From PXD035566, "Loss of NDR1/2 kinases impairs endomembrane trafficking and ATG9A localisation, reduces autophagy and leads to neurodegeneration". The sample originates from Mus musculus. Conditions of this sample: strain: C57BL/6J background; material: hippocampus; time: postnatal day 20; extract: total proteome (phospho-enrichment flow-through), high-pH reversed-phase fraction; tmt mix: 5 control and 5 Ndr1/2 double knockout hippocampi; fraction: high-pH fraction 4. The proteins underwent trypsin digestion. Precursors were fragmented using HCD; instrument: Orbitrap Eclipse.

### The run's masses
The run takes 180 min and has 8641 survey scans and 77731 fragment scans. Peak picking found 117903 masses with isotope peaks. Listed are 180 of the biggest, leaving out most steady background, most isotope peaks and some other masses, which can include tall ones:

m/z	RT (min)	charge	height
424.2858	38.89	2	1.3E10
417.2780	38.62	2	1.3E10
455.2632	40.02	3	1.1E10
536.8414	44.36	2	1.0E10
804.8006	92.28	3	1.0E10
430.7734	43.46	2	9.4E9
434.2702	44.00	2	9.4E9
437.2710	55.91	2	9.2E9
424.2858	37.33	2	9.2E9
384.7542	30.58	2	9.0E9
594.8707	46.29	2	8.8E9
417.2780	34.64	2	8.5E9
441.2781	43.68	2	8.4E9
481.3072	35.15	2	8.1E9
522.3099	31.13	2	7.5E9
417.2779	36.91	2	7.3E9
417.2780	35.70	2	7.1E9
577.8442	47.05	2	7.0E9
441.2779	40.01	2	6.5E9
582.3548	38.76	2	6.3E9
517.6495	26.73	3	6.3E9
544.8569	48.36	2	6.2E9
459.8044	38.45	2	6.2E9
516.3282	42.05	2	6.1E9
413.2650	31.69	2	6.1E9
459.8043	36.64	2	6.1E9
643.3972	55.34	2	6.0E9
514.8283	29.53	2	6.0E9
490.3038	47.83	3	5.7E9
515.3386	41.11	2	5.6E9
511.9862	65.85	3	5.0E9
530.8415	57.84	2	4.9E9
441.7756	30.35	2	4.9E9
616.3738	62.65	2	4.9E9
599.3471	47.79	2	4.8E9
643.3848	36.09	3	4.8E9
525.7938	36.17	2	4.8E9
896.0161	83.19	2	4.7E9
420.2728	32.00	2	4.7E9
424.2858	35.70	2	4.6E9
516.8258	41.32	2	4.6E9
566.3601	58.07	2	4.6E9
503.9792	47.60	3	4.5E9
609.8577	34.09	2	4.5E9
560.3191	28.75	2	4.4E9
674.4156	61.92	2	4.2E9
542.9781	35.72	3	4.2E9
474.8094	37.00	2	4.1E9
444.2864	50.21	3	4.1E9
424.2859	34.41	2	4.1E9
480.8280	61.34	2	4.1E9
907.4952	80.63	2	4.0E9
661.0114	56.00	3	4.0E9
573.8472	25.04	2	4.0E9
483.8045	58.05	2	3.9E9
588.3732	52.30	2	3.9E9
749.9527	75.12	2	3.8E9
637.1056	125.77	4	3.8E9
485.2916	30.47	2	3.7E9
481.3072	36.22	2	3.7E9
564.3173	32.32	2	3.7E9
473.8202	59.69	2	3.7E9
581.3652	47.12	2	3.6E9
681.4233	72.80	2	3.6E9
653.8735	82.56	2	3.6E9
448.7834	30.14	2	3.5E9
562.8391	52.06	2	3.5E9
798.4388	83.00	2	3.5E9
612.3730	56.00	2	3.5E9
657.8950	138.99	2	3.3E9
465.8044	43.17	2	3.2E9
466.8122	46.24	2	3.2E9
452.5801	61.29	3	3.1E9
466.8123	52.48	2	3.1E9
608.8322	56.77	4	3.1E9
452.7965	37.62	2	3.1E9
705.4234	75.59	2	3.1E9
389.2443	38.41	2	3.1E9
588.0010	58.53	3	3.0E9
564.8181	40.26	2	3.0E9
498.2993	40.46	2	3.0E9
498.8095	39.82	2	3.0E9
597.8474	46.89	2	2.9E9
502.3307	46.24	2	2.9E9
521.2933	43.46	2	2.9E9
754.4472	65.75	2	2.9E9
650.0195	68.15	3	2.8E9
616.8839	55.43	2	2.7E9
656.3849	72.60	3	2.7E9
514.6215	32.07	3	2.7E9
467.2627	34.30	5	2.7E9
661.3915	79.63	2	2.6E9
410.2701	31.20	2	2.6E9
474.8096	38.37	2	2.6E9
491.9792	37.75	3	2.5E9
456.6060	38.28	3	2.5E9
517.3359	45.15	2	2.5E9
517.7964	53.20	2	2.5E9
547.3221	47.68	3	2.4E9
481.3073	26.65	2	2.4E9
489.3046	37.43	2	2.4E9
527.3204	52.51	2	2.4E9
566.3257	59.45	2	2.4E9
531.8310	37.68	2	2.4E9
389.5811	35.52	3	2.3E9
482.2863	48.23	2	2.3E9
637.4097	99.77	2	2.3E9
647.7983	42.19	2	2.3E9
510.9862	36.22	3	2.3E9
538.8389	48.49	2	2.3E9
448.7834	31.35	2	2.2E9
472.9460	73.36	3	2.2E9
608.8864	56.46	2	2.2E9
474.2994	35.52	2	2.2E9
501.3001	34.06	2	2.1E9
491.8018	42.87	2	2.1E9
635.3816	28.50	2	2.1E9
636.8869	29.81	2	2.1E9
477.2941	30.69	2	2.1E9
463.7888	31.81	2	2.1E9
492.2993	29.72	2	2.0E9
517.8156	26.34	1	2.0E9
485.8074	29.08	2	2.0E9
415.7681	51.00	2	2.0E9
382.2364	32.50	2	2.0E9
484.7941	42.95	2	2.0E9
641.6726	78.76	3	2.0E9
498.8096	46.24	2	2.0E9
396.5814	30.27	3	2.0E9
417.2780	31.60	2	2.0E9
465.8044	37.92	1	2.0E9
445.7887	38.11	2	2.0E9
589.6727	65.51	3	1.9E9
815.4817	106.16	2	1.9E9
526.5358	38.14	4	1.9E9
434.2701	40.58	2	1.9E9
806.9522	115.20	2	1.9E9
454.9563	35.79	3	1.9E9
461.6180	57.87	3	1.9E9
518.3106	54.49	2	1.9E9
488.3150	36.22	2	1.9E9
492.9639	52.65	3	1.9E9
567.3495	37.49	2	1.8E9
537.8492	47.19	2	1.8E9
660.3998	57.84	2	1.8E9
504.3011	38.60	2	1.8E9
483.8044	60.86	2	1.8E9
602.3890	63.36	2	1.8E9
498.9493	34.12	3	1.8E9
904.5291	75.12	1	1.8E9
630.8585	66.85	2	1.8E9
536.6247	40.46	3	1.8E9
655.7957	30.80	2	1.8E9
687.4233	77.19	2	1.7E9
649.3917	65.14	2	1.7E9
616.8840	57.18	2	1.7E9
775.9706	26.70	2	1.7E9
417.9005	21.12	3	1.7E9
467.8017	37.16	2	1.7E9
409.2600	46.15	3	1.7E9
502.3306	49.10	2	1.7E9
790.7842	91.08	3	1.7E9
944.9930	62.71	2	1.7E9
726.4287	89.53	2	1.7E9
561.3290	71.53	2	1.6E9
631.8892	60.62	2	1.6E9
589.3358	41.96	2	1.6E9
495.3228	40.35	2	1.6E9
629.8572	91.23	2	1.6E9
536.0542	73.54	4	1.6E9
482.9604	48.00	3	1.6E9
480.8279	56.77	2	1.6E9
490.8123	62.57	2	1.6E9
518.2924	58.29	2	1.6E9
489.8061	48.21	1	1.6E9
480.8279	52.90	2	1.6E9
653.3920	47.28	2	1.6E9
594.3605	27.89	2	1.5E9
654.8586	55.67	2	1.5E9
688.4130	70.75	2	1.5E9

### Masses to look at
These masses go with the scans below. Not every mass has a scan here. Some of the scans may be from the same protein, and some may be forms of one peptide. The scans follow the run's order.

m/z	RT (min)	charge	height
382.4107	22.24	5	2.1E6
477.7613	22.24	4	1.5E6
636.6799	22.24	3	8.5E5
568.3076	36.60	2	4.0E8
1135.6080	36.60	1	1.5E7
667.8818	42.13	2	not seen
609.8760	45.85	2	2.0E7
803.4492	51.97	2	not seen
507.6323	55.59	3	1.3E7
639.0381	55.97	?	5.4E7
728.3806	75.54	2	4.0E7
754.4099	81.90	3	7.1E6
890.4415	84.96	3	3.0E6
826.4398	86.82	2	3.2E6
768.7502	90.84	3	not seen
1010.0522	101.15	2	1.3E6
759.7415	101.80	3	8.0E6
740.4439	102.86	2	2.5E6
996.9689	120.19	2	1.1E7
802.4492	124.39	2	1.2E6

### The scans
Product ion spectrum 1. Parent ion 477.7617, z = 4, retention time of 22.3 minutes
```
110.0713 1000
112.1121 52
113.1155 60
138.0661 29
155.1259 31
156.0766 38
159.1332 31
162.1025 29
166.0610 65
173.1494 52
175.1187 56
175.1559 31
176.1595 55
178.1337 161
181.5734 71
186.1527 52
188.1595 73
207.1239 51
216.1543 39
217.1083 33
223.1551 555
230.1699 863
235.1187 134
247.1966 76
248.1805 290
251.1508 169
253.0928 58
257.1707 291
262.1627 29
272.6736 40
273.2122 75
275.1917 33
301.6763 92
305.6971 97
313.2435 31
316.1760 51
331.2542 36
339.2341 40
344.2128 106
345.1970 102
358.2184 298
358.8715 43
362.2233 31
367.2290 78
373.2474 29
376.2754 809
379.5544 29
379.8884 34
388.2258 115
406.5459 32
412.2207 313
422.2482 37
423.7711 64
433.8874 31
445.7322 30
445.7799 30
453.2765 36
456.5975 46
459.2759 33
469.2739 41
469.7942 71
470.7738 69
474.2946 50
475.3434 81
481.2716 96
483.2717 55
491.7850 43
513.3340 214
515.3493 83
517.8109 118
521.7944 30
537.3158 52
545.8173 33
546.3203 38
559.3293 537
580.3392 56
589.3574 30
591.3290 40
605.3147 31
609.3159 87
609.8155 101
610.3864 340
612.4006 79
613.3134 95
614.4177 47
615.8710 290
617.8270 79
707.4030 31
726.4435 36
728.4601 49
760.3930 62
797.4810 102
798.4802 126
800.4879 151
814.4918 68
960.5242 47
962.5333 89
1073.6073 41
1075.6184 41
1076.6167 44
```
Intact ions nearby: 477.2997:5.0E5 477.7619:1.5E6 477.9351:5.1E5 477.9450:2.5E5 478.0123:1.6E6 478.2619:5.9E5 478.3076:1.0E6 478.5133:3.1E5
Sequences that fit:
1) [+229.1629]-DREIM[+15.9949]RHDPHK[+229.1629] (99%)
Fragment assignments: [(110.0713, "immonium H"), (230.1699, "intact tag"), (251.1508, "b2 2+"), (257.1707, "y2 2+"), (305.6971, "y3 2+"), (345.1970, "b1"), (376.2754, "y1"), (445.7322, "b5 2+"), (513.3340, "y2"), (610.3864, "y3"), (613.3134, "b3-NH3"), (707.4030, "y4-H2O")]

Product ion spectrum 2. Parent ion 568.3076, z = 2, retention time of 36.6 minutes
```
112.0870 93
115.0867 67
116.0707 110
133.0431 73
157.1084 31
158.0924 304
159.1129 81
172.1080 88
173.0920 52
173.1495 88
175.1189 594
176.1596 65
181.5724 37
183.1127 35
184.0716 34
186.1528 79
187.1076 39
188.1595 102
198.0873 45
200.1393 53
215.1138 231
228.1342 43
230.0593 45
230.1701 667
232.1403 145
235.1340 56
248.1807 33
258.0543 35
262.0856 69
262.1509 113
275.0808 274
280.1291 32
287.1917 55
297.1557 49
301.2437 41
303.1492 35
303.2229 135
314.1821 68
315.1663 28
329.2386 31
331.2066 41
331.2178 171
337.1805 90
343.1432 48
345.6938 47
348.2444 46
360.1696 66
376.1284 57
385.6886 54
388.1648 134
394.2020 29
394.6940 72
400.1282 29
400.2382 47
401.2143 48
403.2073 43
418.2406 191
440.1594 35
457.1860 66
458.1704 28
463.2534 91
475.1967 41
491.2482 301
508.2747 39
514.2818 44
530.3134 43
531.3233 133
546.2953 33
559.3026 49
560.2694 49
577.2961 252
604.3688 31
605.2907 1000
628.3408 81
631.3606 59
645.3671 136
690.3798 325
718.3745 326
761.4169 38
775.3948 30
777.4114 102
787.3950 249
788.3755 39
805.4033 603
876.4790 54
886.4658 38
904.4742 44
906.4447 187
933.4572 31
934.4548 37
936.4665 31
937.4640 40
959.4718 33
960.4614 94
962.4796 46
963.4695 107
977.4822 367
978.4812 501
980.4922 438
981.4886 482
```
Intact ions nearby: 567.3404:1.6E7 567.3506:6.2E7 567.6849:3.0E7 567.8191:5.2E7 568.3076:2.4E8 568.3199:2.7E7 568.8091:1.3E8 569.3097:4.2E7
Sequences that fit:
1) [+229.1629]-TC[+57.0215]NISVGR (99%)
Fragment assignments: [(112.0870, "immonium R-NH3"), (133.0431, "immonium C(cam)"), (157.1084, "y1-H2O"), (158.0924, "y1-NH3"), (159.1129, "SV-CO internal"), (175.1189, "y1"), (187.1076, "SV internal"), (200.1393, "NI-CO internal"), (215.1138, "y2-NH3"), (228.1342, "NI internal"), (230.1701, "intact tag"), (232.1403, "y2"), (275.0808, "C[+57.0215]N internal"), (297.1557, "NIS-H2O internal"), (303.2229, "a1"), (314.1821, "y3-NH3"), (315.1663, "NIS internal"), (331.2066, "y3"), (331.2178, "b1"), (388.1648, "C[+57.0215]NI internal"), (401.2143, "y4-NH3"), (418.2406, "y4"), (463.2534, "a2"), (475.1967, "C[+57.0215]NIS internal"), (491.2482, "b2"), (531.3233, "y5"), (559.3026, "precursor-H2O 2+"), (577.2961, "a3"), (605.2907, "b3"), (628.3408, "y6-NH3"), (645.3671, "y6"), (690.3798, "a4"), (718.3745, "b4"), (777.4114, "a5"), (787.3950, "b5-H2O"), (788.3755, "b5-NH3"), (805.4033, "b5"), (876.4790, "a6"), (886.4658, "b6-H2O"), (904.4742, "b6")]

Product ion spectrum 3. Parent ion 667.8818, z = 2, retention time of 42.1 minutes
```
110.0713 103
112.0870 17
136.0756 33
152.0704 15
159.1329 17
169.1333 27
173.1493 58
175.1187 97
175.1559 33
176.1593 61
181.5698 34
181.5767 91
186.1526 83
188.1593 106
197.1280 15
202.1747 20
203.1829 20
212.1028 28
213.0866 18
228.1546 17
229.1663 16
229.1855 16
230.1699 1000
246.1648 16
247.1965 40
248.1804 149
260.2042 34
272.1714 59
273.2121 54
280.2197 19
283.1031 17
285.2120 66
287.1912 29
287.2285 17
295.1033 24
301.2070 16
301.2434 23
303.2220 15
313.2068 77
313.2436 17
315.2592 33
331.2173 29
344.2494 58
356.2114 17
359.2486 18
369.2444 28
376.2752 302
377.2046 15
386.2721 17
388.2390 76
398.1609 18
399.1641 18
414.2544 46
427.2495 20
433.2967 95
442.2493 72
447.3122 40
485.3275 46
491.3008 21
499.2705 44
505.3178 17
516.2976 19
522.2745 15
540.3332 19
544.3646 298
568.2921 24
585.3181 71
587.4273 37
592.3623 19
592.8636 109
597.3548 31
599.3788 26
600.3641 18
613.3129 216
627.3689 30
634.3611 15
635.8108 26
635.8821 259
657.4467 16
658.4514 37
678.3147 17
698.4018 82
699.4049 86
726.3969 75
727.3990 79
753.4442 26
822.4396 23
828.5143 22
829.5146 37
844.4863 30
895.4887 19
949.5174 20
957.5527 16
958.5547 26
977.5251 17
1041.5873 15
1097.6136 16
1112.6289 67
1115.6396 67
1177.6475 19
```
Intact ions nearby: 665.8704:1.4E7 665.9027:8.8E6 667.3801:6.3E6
Sequences that fit:
1) [+229.1629]-M[+15.9949]EGNLPAK[+229.1629] isolated at M+1 (85%)
Fragment assignments: [(230.1699, "intact tag"), (359.2486, "y1-NH3"), (376.2752, "y1"), (377.2046, "b1"), (442.2493, "b2-CH4SO"), (447.3122, "y2"), (499.2705, "b3-CH4SO"), (544.3646, "y3"), (613.3129, "b4-CH4SO"), (657.4467, "y4"), (658.4514, "y4 M+1"), (726.3969, "b5-CH4SO"), (727.3990, "b5-CH4SO M+1"), (828.5143, "y6"), (829.5146, "y6 M+1"), (957.5527, "y7"), (958.5547, "y7 M+1")]

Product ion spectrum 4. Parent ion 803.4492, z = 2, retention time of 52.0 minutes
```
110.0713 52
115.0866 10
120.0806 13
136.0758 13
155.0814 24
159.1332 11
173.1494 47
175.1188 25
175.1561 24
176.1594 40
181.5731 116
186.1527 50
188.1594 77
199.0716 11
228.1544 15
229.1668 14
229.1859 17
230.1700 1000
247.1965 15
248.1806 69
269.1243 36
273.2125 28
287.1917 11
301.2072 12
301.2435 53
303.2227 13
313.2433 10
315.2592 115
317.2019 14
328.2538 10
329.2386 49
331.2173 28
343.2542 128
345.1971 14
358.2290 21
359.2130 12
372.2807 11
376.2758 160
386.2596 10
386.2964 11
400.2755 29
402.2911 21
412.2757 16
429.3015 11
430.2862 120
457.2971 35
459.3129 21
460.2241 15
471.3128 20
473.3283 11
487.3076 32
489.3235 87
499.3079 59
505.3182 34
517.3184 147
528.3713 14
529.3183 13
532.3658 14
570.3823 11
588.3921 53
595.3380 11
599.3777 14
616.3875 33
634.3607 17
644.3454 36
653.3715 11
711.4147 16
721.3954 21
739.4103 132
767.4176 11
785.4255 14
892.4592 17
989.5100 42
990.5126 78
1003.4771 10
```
Sequences that fit:
1) [+229.1629]-ISSVPGNSEEK[+229.1629] isolated at M+1 (99%)
Fragment assignments: [(230.1700, "intact tag"), (269.1243, "PGN internal"), (315.2592, "a1"), (343.2542, "b1"), (376.2758, "y1"), (402.2911, "a2"), (412.2757, "b2-H2O"), (430.2862, "b2"), (487.3076, "y2-H2O"), (489.3235, "a3"), (499.3079, "b3-H2O"), (505.3182, "y2"), (517.3184, "b3"), (588.3921, "a4"), (616.3875, "b4"), (634.3607, "y3"), (721.3954, "y4"), (892.4592, "y6"), (989.5100, "y7"), (990.5126, "y7 M+1")]

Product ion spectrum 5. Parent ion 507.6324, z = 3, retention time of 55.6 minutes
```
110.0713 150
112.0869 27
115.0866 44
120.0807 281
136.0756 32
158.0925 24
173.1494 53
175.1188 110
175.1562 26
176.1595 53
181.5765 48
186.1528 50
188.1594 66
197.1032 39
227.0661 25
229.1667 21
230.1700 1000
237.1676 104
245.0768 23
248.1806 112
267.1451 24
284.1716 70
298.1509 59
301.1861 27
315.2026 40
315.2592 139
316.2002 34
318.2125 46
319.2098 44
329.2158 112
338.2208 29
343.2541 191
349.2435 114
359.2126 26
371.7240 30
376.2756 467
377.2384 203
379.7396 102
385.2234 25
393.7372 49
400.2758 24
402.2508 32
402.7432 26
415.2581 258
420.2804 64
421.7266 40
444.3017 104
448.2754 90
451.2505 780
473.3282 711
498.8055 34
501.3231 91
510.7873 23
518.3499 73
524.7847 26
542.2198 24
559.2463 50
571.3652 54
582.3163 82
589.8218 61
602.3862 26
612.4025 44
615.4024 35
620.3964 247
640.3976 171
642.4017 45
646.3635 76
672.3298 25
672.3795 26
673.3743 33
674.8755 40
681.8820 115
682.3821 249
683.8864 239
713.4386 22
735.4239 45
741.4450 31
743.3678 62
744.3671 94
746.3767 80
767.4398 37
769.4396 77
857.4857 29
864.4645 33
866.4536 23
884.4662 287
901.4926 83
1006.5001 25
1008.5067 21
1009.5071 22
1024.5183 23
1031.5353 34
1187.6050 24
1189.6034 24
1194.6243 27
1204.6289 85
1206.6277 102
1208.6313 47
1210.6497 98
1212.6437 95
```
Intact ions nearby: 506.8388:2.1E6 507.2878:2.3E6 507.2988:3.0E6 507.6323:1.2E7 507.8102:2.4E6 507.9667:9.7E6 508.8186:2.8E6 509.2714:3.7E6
Sequences that fit:
1) [+229.1629]-ITGREDFPK[+229.1629] (99%)
Fragment assignments: [(112.0869, "immonium R-NH3"), (120.0807, "immonium F"), (227.0661, "ED-H2O internal"), (230.1700, "intact tag"), (237.1676, "y2 2+"), (245.0768, "ED internal"), (315.2592, "a1"), (329.2158, "b4 2+"), (343.2541, "b1"), (359.2126, "y4-H2O 2+"), (376.2756, "y1"), (385.2234, "b5-NH3 2+"), (393.7372, "b5 2+"), (444.3017, "b2"), (451.2505, "b6 2+"), (473.3282, "y2"), (501.3231, "b3"), (510.7873, "y6 2+"), (524.7847, "b7 2+"), (589.8218, "y8 2+"), (602.3862, "y3-H2O"), (620.3964, "y3"), (640.3976, "b4-NH3"), (735.4239, "y4"), (769.4396, "b5-NH3"), (864.4645, "y5"), (884.4662, "b6-NH3"), (901.4926, "b6"), (1031.5353, "b7-NH3")]

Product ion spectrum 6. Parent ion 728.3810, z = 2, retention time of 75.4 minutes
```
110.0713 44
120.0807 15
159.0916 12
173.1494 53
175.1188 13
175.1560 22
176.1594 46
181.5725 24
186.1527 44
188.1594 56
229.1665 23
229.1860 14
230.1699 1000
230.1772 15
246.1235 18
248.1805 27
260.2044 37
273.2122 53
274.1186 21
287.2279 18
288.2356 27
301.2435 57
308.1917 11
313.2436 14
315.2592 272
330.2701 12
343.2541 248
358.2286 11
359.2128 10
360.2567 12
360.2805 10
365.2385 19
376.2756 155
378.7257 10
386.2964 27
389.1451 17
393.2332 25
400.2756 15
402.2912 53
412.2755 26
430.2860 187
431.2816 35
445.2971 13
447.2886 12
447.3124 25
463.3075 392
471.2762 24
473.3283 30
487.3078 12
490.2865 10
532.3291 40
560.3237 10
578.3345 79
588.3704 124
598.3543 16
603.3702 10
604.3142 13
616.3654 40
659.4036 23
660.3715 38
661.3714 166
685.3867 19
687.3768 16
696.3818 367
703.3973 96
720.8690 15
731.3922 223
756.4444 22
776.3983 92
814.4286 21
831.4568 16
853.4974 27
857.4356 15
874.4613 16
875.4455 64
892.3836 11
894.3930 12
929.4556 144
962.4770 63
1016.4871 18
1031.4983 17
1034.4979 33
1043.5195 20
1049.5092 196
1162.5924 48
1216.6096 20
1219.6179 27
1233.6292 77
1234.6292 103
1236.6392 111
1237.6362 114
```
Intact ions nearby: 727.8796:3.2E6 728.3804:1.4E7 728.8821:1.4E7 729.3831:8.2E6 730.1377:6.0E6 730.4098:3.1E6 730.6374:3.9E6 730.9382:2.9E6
Sequences that fit:
1) [+229.1629]-ISWDM[+15.9949]DSK[+229.1629] (99%)
Fragment assignments: [(159.0916, "immonium W"), (230.1699, "intact tag"), (315.2592, "a1"), (343.2541, "b1"), (376.2756, "y1"), (389.1451, "SWD internal"), (402.2912, "a2"), (412.2755, "b2-H2O"), (430.2860, "b2"), (445.2971, "y2-H2O"), (463.3075, "y2"), (560.3237, "y3-H2O"), (578.3345, "y3"), (588.3704, "a3"), (598.3543, "b3-H2O"), (616.3654, "b3"), (661.3714, "y4-CH4SO"), (696.3818, "precursor-CH4SO 2+"), (703.3973, "a4"), (731.3922, "b4"), (776.3983, "y5-CH4SO"), (814.4286, "b5-CH4SO"), (929.4556, "b6-CH4SO"), (962.4770, "y6-CH4SO"), (1016.4871, "b7-CH4SO"), (1049.5092, "y7-CH4SO")]

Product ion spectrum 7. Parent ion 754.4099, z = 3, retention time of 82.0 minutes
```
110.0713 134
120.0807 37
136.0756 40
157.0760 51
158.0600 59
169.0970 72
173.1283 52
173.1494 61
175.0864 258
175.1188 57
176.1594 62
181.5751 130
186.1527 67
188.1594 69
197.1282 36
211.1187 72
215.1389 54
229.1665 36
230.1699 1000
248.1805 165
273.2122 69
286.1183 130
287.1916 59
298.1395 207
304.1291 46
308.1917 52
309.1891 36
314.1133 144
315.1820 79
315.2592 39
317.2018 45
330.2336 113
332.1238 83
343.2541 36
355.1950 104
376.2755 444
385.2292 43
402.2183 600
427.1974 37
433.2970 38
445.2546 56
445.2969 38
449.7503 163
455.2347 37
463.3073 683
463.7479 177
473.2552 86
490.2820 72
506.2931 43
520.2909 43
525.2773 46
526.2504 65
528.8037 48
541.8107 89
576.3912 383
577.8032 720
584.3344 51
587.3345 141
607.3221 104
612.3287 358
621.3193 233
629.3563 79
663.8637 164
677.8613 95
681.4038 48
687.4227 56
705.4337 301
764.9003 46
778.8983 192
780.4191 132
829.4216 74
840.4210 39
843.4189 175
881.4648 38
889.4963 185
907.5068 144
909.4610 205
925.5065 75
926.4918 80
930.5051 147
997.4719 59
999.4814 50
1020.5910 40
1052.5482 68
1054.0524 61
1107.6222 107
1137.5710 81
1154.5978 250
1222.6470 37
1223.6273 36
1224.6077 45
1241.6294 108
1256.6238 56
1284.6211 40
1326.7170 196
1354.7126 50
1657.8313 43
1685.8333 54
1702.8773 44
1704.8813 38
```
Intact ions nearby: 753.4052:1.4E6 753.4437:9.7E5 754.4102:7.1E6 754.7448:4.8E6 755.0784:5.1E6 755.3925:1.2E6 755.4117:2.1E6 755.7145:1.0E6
Sequences that fit:
1) [+229.1629]-GDARPAEIDSLW[+15.9949]EISK[+229.1629] (90%)
Fragment assignments: [(169.0970, "PA internal"), (230.1699, "intact tag"), (287.1916, "b1"), (298.1395, "PAE internal"), (304.1291, "W[+15.9949]E-CO internal"), (314.1133, "W[+15.9949]E-H2O internal"), (315.1820, "b4 2+"), (332.1238, "W[+15.9949]E internal"), (355.1950, "b5-NH3 2+"), (376.2755, "y1"), (402.2183, "b2"), (445.2969, "y2-H2O"), (455.2347, "b7-NH3 2+"), (463.3073, "y2"), (463.7479, "b7 2+"), (473.2552, "b3"), (520.2909, "b8 2+"), (526.2504, "PAEID internal"), (576.3912, "y3"), (577.8032, "b9 2+"), (612.3287, "b4-NH3"), (621.3193, "b10 2+"), (629.3563, "b4"), (677.8613, "b11 2+"), (687.4227, "y4-H2O"), (705.4337, "y4"), (778.8983, "b12 2+"), (780.4191, "b6-NH3"), (843.4189, "b13 2+"), (889.4963, "y5-H2O"), (907.5068, "y5"), (909.4610, "b7-NH3"), (926.4918, "b7"), (930.5051, "y14 2+"), (1020.5910, "y6"), (1107.6222, "y7"), (1137.5710, "b9-NH3"), (1154.5978, "b9"), (1222.6470, "y8"), (1223.6273, "b10-H2O"), (1224.6077, "b10-NH3"), (1241.6294, "b10"), (1326.7170, "a11"), (1354.7126, "b11"), (1657.8313, "a13"), (1685.8333, "b13")]

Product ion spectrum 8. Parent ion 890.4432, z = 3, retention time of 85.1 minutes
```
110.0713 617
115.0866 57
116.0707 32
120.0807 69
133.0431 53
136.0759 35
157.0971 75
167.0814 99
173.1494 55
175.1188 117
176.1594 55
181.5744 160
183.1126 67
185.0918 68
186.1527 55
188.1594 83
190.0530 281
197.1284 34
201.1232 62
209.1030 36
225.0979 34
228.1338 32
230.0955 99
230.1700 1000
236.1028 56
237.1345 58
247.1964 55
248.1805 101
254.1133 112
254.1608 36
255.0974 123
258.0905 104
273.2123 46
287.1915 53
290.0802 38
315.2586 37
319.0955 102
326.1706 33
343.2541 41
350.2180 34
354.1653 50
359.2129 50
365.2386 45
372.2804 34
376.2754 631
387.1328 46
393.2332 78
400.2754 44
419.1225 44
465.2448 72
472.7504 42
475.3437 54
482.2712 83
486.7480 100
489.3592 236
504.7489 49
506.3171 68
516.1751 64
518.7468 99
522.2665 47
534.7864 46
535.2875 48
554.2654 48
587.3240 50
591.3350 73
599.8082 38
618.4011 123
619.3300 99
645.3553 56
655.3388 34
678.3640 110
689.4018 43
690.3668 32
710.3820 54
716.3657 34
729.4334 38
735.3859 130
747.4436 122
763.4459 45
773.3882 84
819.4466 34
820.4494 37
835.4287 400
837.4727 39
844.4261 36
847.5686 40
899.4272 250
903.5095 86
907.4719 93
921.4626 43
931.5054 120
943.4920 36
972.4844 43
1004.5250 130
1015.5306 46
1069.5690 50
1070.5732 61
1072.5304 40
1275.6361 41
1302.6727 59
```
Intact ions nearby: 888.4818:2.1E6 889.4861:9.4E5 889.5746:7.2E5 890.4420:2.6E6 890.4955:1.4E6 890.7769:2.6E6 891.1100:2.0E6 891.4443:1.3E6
Sequences that fit:
1) [+42.0106]-M[+15.9949]EVPRLDHALSSPSSPC[+57.0215]EEIK[+229.1629] (99%)
Fragment assignments: [(110.0713, "immonium H"), (133.0431, "immonium C(cam)"), (190.0530, "b1"), (230.1700, "intact tag"), (255.0974, "b2-CH4SO"), (319.0955, "b2"), (326.1706, "EVP internal"), (354.1653, "b3-CH4SO"), (376.2754, "y1"), (387.1328, "PC[+57.0215]E internal"), (419.1225, "C[+57.0215]EE internal"), (482.2712, "EVPR internal"), (489.3592, "y2"), (516.1751, "PC[+57.0215]EE internal"), (518.7468, "b8 2+"), (554.2654, "b9 2+"), (618.4011, "y3"), (619.3300, "PRLDH internal"), (690.3668, "PRLDHA internal"), (729.4334, "y4-H2O"), (747.4436, "y4"), (773.3882, "y12-NH3 2+"), (835.4287, "b7-CH4SO"), (899.4272, "b7"), (907.4719, "y5"), (972.4844, "b8-CH4SO"), (1004.5250, "y6"), (1275.6361, "y9")]

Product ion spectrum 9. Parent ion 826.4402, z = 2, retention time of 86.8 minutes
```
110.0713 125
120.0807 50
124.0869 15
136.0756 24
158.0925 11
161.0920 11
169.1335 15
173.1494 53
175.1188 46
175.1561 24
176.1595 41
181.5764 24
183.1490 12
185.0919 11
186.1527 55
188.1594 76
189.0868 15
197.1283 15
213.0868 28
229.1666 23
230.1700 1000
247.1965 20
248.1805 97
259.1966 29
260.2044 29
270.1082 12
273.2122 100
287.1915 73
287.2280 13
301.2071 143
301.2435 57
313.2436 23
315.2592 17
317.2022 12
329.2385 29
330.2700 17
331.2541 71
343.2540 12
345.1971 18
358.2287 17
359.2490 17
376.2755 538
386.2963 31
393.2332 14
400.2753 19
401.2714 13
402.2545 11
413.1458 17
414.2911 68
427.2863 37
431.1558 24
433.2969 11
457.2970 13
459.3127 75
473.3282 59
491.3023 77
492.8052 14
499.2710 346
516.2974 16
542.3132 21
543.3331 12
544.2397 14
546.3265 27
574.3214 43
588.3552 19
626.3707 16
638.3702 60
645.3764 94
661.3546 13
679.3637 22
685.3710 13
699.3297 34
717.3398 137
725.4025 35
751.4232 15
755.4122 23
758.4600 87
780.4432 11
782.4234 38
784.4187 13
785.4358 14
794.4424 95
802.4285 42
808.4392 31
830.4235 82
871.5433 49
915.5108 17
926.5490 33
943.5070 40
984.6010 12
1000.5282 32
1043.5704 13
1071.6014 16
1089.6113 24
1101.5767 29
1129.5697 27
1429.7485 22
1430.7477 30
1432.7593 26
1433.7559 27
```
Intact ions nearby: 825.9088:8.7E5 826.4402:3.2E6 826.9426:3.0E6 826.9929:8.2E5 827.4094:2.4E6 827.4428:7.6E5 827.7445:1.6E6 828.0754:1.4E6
Sequences that fit:
1) [+229.1629]-GPDW[+31.9898]ILGEM[+15.9949]K[+229.1629] (90%)
Fragment assignments: [(230.1700, "intact tag"), (259.1966, "a1"), (287.1915, "b1"), (359.2490, "y1-NH3"), (376.2755, "y1"), (431.1558, "PDW[+31.9898] internal"), (459.3127, "y2-CH4SO"), (499.2710, "b3"), (544.2397, "PDW[+31.9898]I internal"), (588.3552, "y3-CH4SO"), (645.3764, "y4-CH4SO"), (699.3297, "b4-H2O"), (717.3398, "b4"), (758.4600, "y5-CH4SO"), (794.4424, "precursor-CH4SO 2+"), (802.4285, "a5"), (830.4235, "b5"), (871.5433, "y6-CH4SO"), (915.5108, "a6"), (943.5070, "b6"), (1000.5282, "b7"), (1089.6113, "y7-CH4SO"), (1101.5767, "a8"), (1129.5697, "b8")]

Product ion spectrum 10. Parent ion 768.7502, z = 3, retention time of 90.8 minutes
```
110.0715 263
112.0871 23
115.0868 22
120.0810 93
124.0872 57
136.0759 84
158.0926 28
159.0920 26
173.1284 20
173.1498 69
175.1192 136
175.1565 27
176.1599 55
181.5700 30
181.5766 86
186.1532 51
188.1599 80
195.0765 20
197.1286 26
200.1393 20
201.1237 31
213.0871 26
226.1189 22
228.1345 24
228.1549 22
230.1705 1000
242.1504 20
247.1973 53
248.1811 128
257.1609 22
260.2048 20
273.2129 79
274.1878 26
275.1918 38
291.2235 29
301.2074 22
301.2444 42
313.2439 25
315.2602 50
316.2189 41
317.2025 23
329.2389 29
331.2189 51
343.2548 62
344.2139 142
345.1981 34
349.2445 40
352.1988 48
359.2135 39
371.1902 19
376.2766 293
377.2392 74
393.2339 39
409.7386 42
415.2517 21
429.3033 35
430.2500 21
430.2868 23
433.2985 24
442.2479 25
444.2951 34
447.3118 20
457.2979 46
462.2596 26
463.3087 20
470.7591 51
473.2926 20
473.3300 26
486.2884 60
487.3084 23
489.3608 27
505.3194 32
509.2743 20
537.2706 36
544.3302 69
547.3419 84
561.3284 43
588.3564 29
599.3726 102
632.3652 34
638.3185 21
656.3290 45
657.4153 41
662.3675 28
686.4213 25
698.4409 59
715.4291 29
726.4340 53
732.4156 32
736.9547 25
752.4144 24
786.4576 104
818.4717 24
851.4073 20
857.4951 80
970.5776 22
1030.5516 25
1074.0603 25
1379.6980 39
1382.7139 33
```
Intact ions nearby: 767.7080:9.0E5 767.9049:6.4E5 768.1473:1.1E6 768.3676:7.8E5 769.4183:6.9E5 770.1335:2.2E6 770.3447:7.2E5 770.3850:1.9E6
Sequences that fit:
1) [+229.1629]-NLSLEAIQLC[+57.0215]DRDGNK[+229.1629] (99%)
Fragment assignments: [(112.0871, "immonium R-NH3"), (230.1705, "intact tag"), (316.2189, "a1"), (344.2139, "b1"), (376.2766, "y1"), (409.7386, "y5 2+"), (429.3033, "a2"), (457.2979, "b2"), (473.2926, "y2-NH3"), (544.3302, "b3"), (547.3419, "y3"), (657.4153, "b4"), (662.3675, "y4"), (786.4576, "b5"), (818.4717, "y5"), (857.4951, "b6"), (970.5776, "b7")]

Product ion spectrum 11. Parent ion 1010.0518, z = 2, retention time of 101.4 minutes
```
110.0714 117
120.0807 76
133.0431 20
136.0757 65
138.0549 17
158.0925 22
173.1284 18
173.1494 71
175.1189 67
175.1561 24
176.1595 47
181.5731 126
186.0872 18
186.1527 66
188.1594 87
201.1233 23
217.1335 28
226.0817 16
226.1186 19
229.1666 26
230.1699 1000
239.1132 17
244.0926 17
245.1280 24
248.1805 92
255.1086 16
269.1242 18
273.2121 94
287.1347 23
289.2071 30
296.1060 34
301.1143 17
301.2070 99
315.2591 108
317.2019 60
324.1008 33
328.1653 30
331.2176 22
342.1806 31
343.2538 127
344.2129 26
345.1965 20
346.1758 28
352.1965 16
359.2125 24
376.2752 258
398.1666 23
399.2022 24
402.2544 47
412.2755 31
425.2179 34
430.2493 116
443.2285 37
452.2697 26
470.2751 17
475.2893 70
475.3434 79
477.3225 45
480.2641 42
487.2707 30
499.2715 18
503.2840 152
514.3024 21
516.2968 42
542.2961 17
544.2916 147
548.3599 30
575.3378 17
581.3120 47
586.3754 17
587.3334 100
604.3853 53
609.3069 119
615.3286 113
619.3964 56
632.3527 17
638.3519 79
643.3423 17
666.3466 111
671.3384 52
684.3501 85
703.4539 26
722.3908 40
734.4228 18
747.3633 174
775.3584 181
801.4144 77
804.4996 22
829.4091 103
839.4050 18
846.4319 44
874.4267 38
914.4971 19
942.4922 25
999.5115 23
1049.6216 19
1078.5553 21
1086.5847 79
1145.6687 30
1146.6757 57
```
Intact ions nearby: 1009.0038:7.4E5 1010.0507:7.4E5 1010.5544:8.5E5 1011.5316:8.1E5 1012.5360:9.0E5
Sequences that fit:
1) [+229.1629]-AENAC[+57.0215]VPPFTVEVK[+229.1629] (99%)
Fragment assignments: [(120.0807, "immonium F"), (133.0431, "immonium C(cam)"), (230.1699, "intact tag"), (273.2121, "a1"), (301.2070, "b1"), (328.1653, "PFT-H2O internal"), (342.1806, "PPF internal"), (346.1758, "PFT internal"), (376.2752, "y1"), (402.2544, "a2"), (430.2493, "b2"), (443.2285, "PPFT internal"), (475.3434, "y2"), (516.2968, "a3"), (542.2961, "PPFTV internal"), (544.2916, "b3"), (586.3754, "y3-H2O"), (587.3334, "a4"), (604.3853, "y3"), (615.3286, "b4"), (671.3384, "PPFTVE internal"), (703.4539, "y4"), (747.3633, "a5"), (775.3584, "b5"), (804.4996, "y5"), (846.4319, "a6"), (874.4267, "b6"), (1145.6687, "y8")]
Likely interfering peptide: [+229.1629]-LC[+57.0215]YYIGATDDAATK[+229.1629], 2+, precursor 1010.53. Ions: y2 477.3225, b2 503.2840, y3 548.3599, y4 619.3964, b3 666.3466, y5 734.4228, b4 829.4091, b5 942.4922, b6 999.5115, y9 1078.5553

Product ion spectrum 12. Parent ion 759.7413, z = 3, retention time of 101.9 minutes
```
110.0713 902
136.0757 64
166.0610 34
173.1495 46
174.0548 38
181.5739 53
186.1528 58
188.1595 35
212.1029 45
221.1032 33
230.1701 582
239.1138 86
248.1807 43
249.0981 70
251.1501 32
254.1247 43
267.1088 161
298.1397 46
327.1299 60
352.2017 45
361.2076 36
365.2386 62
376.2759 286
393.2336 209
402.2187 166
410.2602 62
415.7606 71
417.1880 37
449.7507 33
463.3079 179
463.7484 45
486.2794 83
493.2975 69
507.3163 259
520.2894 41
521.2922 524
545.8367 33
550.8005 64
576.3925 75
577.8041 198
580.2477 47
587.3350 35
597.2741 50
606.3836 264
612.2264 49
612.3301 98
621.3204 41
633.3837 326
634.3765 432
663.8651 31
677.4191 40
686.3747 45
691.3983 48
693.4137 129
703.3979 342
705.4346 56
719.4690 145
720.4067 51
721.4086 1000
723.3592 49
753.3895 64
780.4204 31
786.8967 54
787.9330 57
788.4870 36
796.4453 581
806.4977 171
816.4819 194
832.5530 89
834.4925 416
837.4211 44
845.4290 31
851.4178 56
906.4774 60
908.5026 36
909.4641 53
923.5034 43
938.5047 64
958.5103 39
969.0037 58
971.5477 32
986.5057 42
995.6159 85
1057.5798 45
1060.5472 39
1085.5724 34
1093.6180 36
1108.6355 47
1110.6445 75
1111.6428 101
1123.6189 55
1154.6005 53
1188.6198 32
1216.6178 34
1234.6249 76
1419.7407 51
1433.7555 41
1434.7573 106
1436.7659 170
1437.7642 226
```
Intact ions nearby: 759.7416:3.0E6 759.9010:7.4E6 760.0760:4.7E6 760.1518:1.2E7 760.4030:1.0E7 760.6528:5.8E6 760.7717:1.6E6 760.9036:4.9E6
Sequences that fit:
1) [+229.1629]-GDARPAEIDSLW[+31.9898]EISK[+229.1629] (40%)
Fragment assignments: [(230.1701, "intact tag"), (376.2759, "y1"), (402.2187, "b2"), (463.3079, "y2"), (463.7484, "b7 2+"), (520.2894, "b8 2+"), (576.3925, "y3"), (577.8041, "b9 2+"), (612.3301, "b4-NH3"), (621.3204, "b10 2+"), (705.4346, "y4"), (780.4204, "b6-NH3"), (786.8967, "b12 2+"), (851.4178, "b13 2+"), (906.4774, "y5-NH3"), (909.4641, "b7-NH3"), (923.5034, "y5"), (938.5047, "y14 2+"), (1123.6189, "y7"), (1154.6005, "b9")]

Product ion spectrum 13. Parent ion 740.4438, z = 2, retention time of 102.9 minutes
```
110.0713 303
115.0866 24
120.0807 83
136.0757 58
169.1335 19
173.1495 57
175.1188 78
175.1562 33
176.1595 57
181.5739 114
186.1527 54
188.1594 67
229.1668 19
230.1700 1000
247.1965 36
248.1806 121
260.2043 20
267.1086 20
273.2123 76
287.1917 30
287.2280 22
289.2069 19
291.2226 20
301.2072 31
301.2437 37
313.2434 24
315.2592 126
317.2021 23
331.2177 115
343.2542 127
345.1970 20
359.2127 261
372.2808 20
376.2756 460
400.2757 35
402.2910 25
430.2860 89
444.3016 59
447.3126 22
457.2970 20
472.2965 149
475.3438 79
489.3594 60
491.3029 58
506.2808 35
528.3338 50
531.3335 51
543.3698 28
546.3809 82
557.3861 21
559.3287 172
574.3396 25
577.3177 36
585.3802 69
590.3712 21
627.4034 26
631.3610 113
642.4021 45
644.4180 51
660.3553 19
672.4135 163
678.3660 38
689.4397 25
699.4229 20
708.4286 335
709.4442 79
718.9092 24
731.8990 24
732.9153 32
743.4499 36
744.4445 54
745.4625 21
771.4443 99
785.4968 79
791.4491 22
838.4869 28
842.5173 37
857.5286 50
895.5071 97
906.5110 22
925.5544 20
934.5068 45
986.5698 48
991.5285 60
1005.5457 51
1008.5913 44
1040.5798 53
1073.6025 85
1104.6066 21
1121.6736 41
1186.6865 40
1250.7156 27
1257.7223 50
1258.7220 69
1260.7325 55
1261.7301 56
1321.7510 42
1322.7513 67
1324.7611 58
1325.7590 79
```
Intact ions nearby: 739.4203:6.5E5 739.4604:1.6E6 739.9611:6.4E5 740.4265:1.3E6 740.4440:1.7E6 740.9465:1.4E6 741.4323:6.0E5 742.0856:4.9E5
Sequences that fit:
1) [+229.1629]-EFATIVDVK[+229.1629] (98%)
Fragment assignments: [(120.0807, "immonium F"), (230.1700, "intact tag"), (331.2177, "a1"), (359.2127, "b1"), (376.2756, "y1"), (475.3438, "y2"), (506.2808, "b2"), (577.3177, "b3"), (590.3712, "y3"), (660.3553, "b4-H2O"), (672.4135, "y4-NH3"), (678.3660, "b4"), (689.4397, "y4"), (785.4968, "y5-NH3"), (791.4491, "b5"), (1005.5457, "b7"), (1104.6066, "b8"), (1121.6736, "y8")]
Likely interfering peptide: [+229.1629]-ELLGEYGLK[+229.1629], 2+, precursor 740.44. Ions: b2 472.2965, y2 489.3594, y3 546.3809, b3 585.3802, b4 642.4021, y4 709.4442, b5 771.4443, y5 838.4869, y6 895.5071, b6 934.5068, b7 991.5285, y7 1008.5913

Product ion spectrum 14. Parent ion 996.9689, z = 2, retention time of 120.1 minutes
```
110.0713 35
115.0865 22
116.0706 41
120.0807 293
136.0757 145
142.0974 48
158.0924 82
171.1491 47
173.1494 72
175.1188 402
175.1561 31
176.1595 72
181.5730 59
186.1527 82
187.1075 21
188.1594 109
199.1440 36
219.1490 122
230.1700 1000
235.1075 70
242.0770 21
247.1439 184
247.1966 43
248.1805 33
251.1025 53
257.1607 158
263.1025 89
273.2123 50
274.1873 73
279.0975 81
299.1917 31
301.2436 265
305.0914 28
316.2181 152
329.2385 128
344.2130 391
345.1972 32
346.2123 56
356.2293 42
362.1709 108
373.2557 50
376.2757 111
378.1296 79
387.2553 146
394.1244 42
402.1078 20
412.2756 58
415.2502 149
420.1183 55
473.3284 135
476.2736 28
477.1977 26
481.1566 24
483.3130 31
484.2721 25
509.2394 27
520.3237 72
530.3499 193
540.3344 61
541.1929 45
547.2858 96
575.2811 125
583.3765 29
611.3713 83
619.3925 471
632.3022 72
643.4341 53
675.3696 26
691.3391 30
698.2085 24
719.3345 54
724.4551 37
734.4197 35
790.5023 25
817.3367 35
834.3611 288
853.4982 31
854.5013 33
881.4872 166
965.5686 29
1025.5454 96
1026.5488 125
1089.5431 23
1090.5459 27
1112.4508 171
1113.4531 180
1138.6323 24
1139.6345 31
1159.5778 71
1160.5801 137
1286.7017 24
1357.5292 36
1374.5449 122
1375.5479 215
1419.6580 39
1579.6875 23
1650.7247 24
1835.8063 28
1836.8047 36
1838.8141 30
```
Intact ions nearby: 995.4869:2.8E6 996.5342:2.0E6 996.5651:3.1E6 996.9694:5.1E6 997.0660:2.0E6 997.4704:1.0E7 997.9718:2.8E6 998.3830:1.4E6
Sequences that fit:
1) [+229.1629]-NAC[+57.0215]GSDYDFDVFVVR (99%)
Fragment assignments: [(120.0807, "immonium F"), (136.0757, "immonium Y"), (158.0924, "y1-NH3"), (171.1491, "VV-CO internal"), (175.1188, "y1"), (199.1440, "VV internal"), (219.1490, "VF-CO internal"), (230.1700, "intact tag"), (235.1075, "DF-CO internal"), (247.1439, "VF internal"), (251.1025, "DY-CO internal"), (257.1607, "y2-NH3"), (263.1025, "DF internal"), (274.1873, "y2"), (279.0975, "DY internal"), (305.0914, "C[+57.0215]GS internal"), (316.2181, "a1"), (344.2130, "b1"), (346.2123, "VFV internal"), (356.2293, "y3-NH3"), (362.1709, "FDV internal"), (373.2557, "y3"), (378.1296, "DFD internal"), (387.2553, "a2"), (394.1244, "DYD internal"), (415.2502, "b2"), (420.1183, "C[+57.0215]GSD internal"), (477.1977, "DFDV internal"), (481.1566, "SDYD internal"), (509.2394, "FDVF internal"), (520.3237, "y4"), (541.1929, "DYDF internal"), (547.2858, "a3"), (575.2811, "b3"), (619.3925, "y5"), (632.3022, "b4"), (691.3391, "a5"), (719.3345, "b5"), (734.4197, "y6"), (817.3367, "b6-NH3"), (834.3611, "b6"), (881.4872, "y7"), (1112.4508, "b8"), (1113.4531, "b8 M+1"), (1159.5778, "y9"), (1357.5292, "b10-NH3"), (1374.5449, "b10")]

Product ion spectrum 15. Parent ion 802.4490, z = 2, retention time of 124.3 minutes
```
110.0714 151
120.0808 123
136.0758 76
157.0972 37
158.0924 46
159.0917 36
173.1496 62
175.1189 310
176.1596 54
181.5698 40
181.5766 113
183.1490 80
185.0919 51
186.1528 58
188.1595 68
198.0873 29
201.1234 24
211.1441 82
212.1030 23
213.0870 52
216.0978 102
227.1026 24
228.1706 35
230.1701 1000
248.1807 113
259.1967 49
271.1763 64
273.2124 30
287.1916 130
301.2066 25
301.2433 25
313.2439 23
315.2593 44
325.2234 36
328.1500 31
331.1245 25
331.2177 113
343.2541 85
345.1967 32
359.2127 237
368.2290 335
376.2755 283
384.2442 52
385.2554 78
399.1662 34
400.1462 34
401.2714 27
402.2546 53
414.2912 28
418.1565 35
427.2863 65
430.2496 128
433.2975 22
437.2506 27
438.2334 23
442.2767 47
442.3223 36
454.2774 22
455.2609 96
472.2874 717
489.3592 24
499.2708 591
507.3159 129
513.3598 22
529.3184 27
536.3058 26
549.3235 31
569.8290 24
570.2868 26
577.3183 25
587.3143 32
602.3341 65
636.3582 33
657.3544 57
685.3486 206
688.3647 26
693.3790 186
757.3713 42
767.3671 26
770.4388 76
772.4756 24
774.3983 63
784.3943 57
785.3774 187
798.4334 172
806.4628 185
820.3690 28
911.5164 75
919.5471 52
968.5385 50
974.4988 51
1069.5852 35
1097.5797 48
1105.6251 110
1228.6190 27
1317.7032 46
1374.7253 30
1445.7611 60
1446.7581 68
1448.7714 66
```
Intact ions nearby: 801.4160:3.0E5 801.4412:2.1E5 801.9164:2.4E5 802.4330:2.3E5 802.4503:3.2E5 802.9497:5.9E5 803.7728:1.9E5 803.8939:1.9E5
Against scan 9, this peptide measures about 47.98 Da lighter. Recurring here: scan 9's b1, b3 and y1.
Sequences that fit:
1) [+229.1629]-GPDWILGEMK[+229.1629] (99%)
Fragment assignments: [(159.0917, "immonium W"), (230.1701, "intact tag"), (259.1967, "a1"), (287.1916, "b1"), (376.2755, "y1"), (384.2442, "b2"), (399.1662, "PDW internal"), (499.2708, "b3"), (507.3159, "y2"), (636.3582, "y3"), (657.3544, "a4"), (685.3486, "b4"), (693.3790, "y4"), (770.4388, "a5"), (798.4334, "b5"), (806.4628, "y5"), (911.5164, "b6"), (919.5471, "y6"), (968.5385, "b7"), (1069.5852, "a8"), (1097.5797, "b8"), (1105.6251, "y7"), (1228.6190, "b9"), (1317.7032, "y9")]

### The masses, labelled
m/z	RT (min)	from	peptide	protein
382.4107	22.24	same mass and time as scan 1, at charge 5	[+229.1629]-DREIM[+15.9949]RHDPHK[+229.1629]	Ndufv1
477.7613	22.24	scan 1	[+229.1629]-DREIM[+15.9949]RHDPHK[+229.1629]	Ndufv1
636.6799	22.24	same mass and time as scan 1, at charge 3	[+229.1629]-DREIM[+15.9949]RHDPHK[+229.1629]	Ndufv1
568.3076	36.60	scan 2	[+229.1629]-TC[+57.0215]NISVGR	Phyhipl (or a close relative)
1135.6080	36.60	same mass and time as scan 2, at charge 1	[+229.1629]-TC[+57.0215]NISVGR	Phyhipl (or a close relative)
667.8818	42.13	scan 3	[+229.1629]-M[+15.9949]EGNLPAK[+229.1629] isolated at M+1	Kcnj3
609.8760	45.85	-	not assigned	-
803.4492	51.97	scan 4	[+229.1629]-ISSVPGNSEEK[+229.1629] isolated at M+1	Kcnj3
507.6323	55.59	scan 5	[+229.1629]-ITGREDFPK[+229.1629]	Kcnj3
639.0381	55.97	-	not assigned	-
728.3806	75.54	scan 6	[+229.1629]-ISWDM[+15.9949]DSK[+229.1629]	Phyhipl
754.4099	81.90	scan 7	[+229.1629]-GDARPAEIDSLW[+15.9949]EISK[+229.1629]	Ndufv1
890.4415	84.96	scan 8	[+42.0106]-M[+15.9949]EVPRLDHALSSPSSPC[+57.0215]EEIK[+229.1629]	Phyhipl
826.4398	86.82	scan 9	[+229.1629]-GPDW[+31.9898]ILGEM[+15.9949]K[+229.1629]	Ndufv1
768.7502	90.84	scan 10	[+229.1629]-NLSLEAIQLC[+57.0215]DRDGNK[+229.1629]	Phyhipl
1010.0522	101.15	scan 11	[+229.1629]-AENAC[+57.0215]VPPFTVEVK[+229.1629]	Gatm
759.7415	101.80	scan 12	[+229.1629]-GDARPAEIDSLW[+31.9898]EISK[+229.1629] (only a guess)	Ndufv1, if the peptide is right
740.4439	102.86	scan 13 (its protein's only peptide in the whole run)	[+229.1629]-EFATIVDVK[+229.1629]	Txndc11 (rests on one peptide)
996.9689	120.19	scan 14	[+229.1629]-NAC[+57.0215]GSDYDFDVFVVR	Ndufv1
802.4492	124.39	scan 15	[+229.1629]-GPDWILGEMK[+229.1629]	Ndufv1

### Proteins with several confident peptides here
- Scans 1, 7, 9, 14 and 15: 4 peptides of NADH dehydrogenase [ubiquinone] flavoprotein 1, mitochondrial (Ndufv1, Q91YT0). These scans cover residues 72-81, 127-137, 185-199 and 402-417 of its 464 residues. Scan 12 may belong here too.
- Scans 2, 6, 8 and 10: 4 peptides of Phytanoyl-CoA hydroxylase-interacting protein-like (Phyhipl, Q8BGT8). These scans cover residues 1-37, 67-74 and 368-375 of its 375 residues. 1 of the peptides could also come from a close relative.
- Scans 3, 4 and 5: 3 peptides of G protein-activated inward rectifier potassium channel 1 (Kcnj3, P63250). These scans cover residues 406-414, 440-450 and 484-491 of its 501 residues.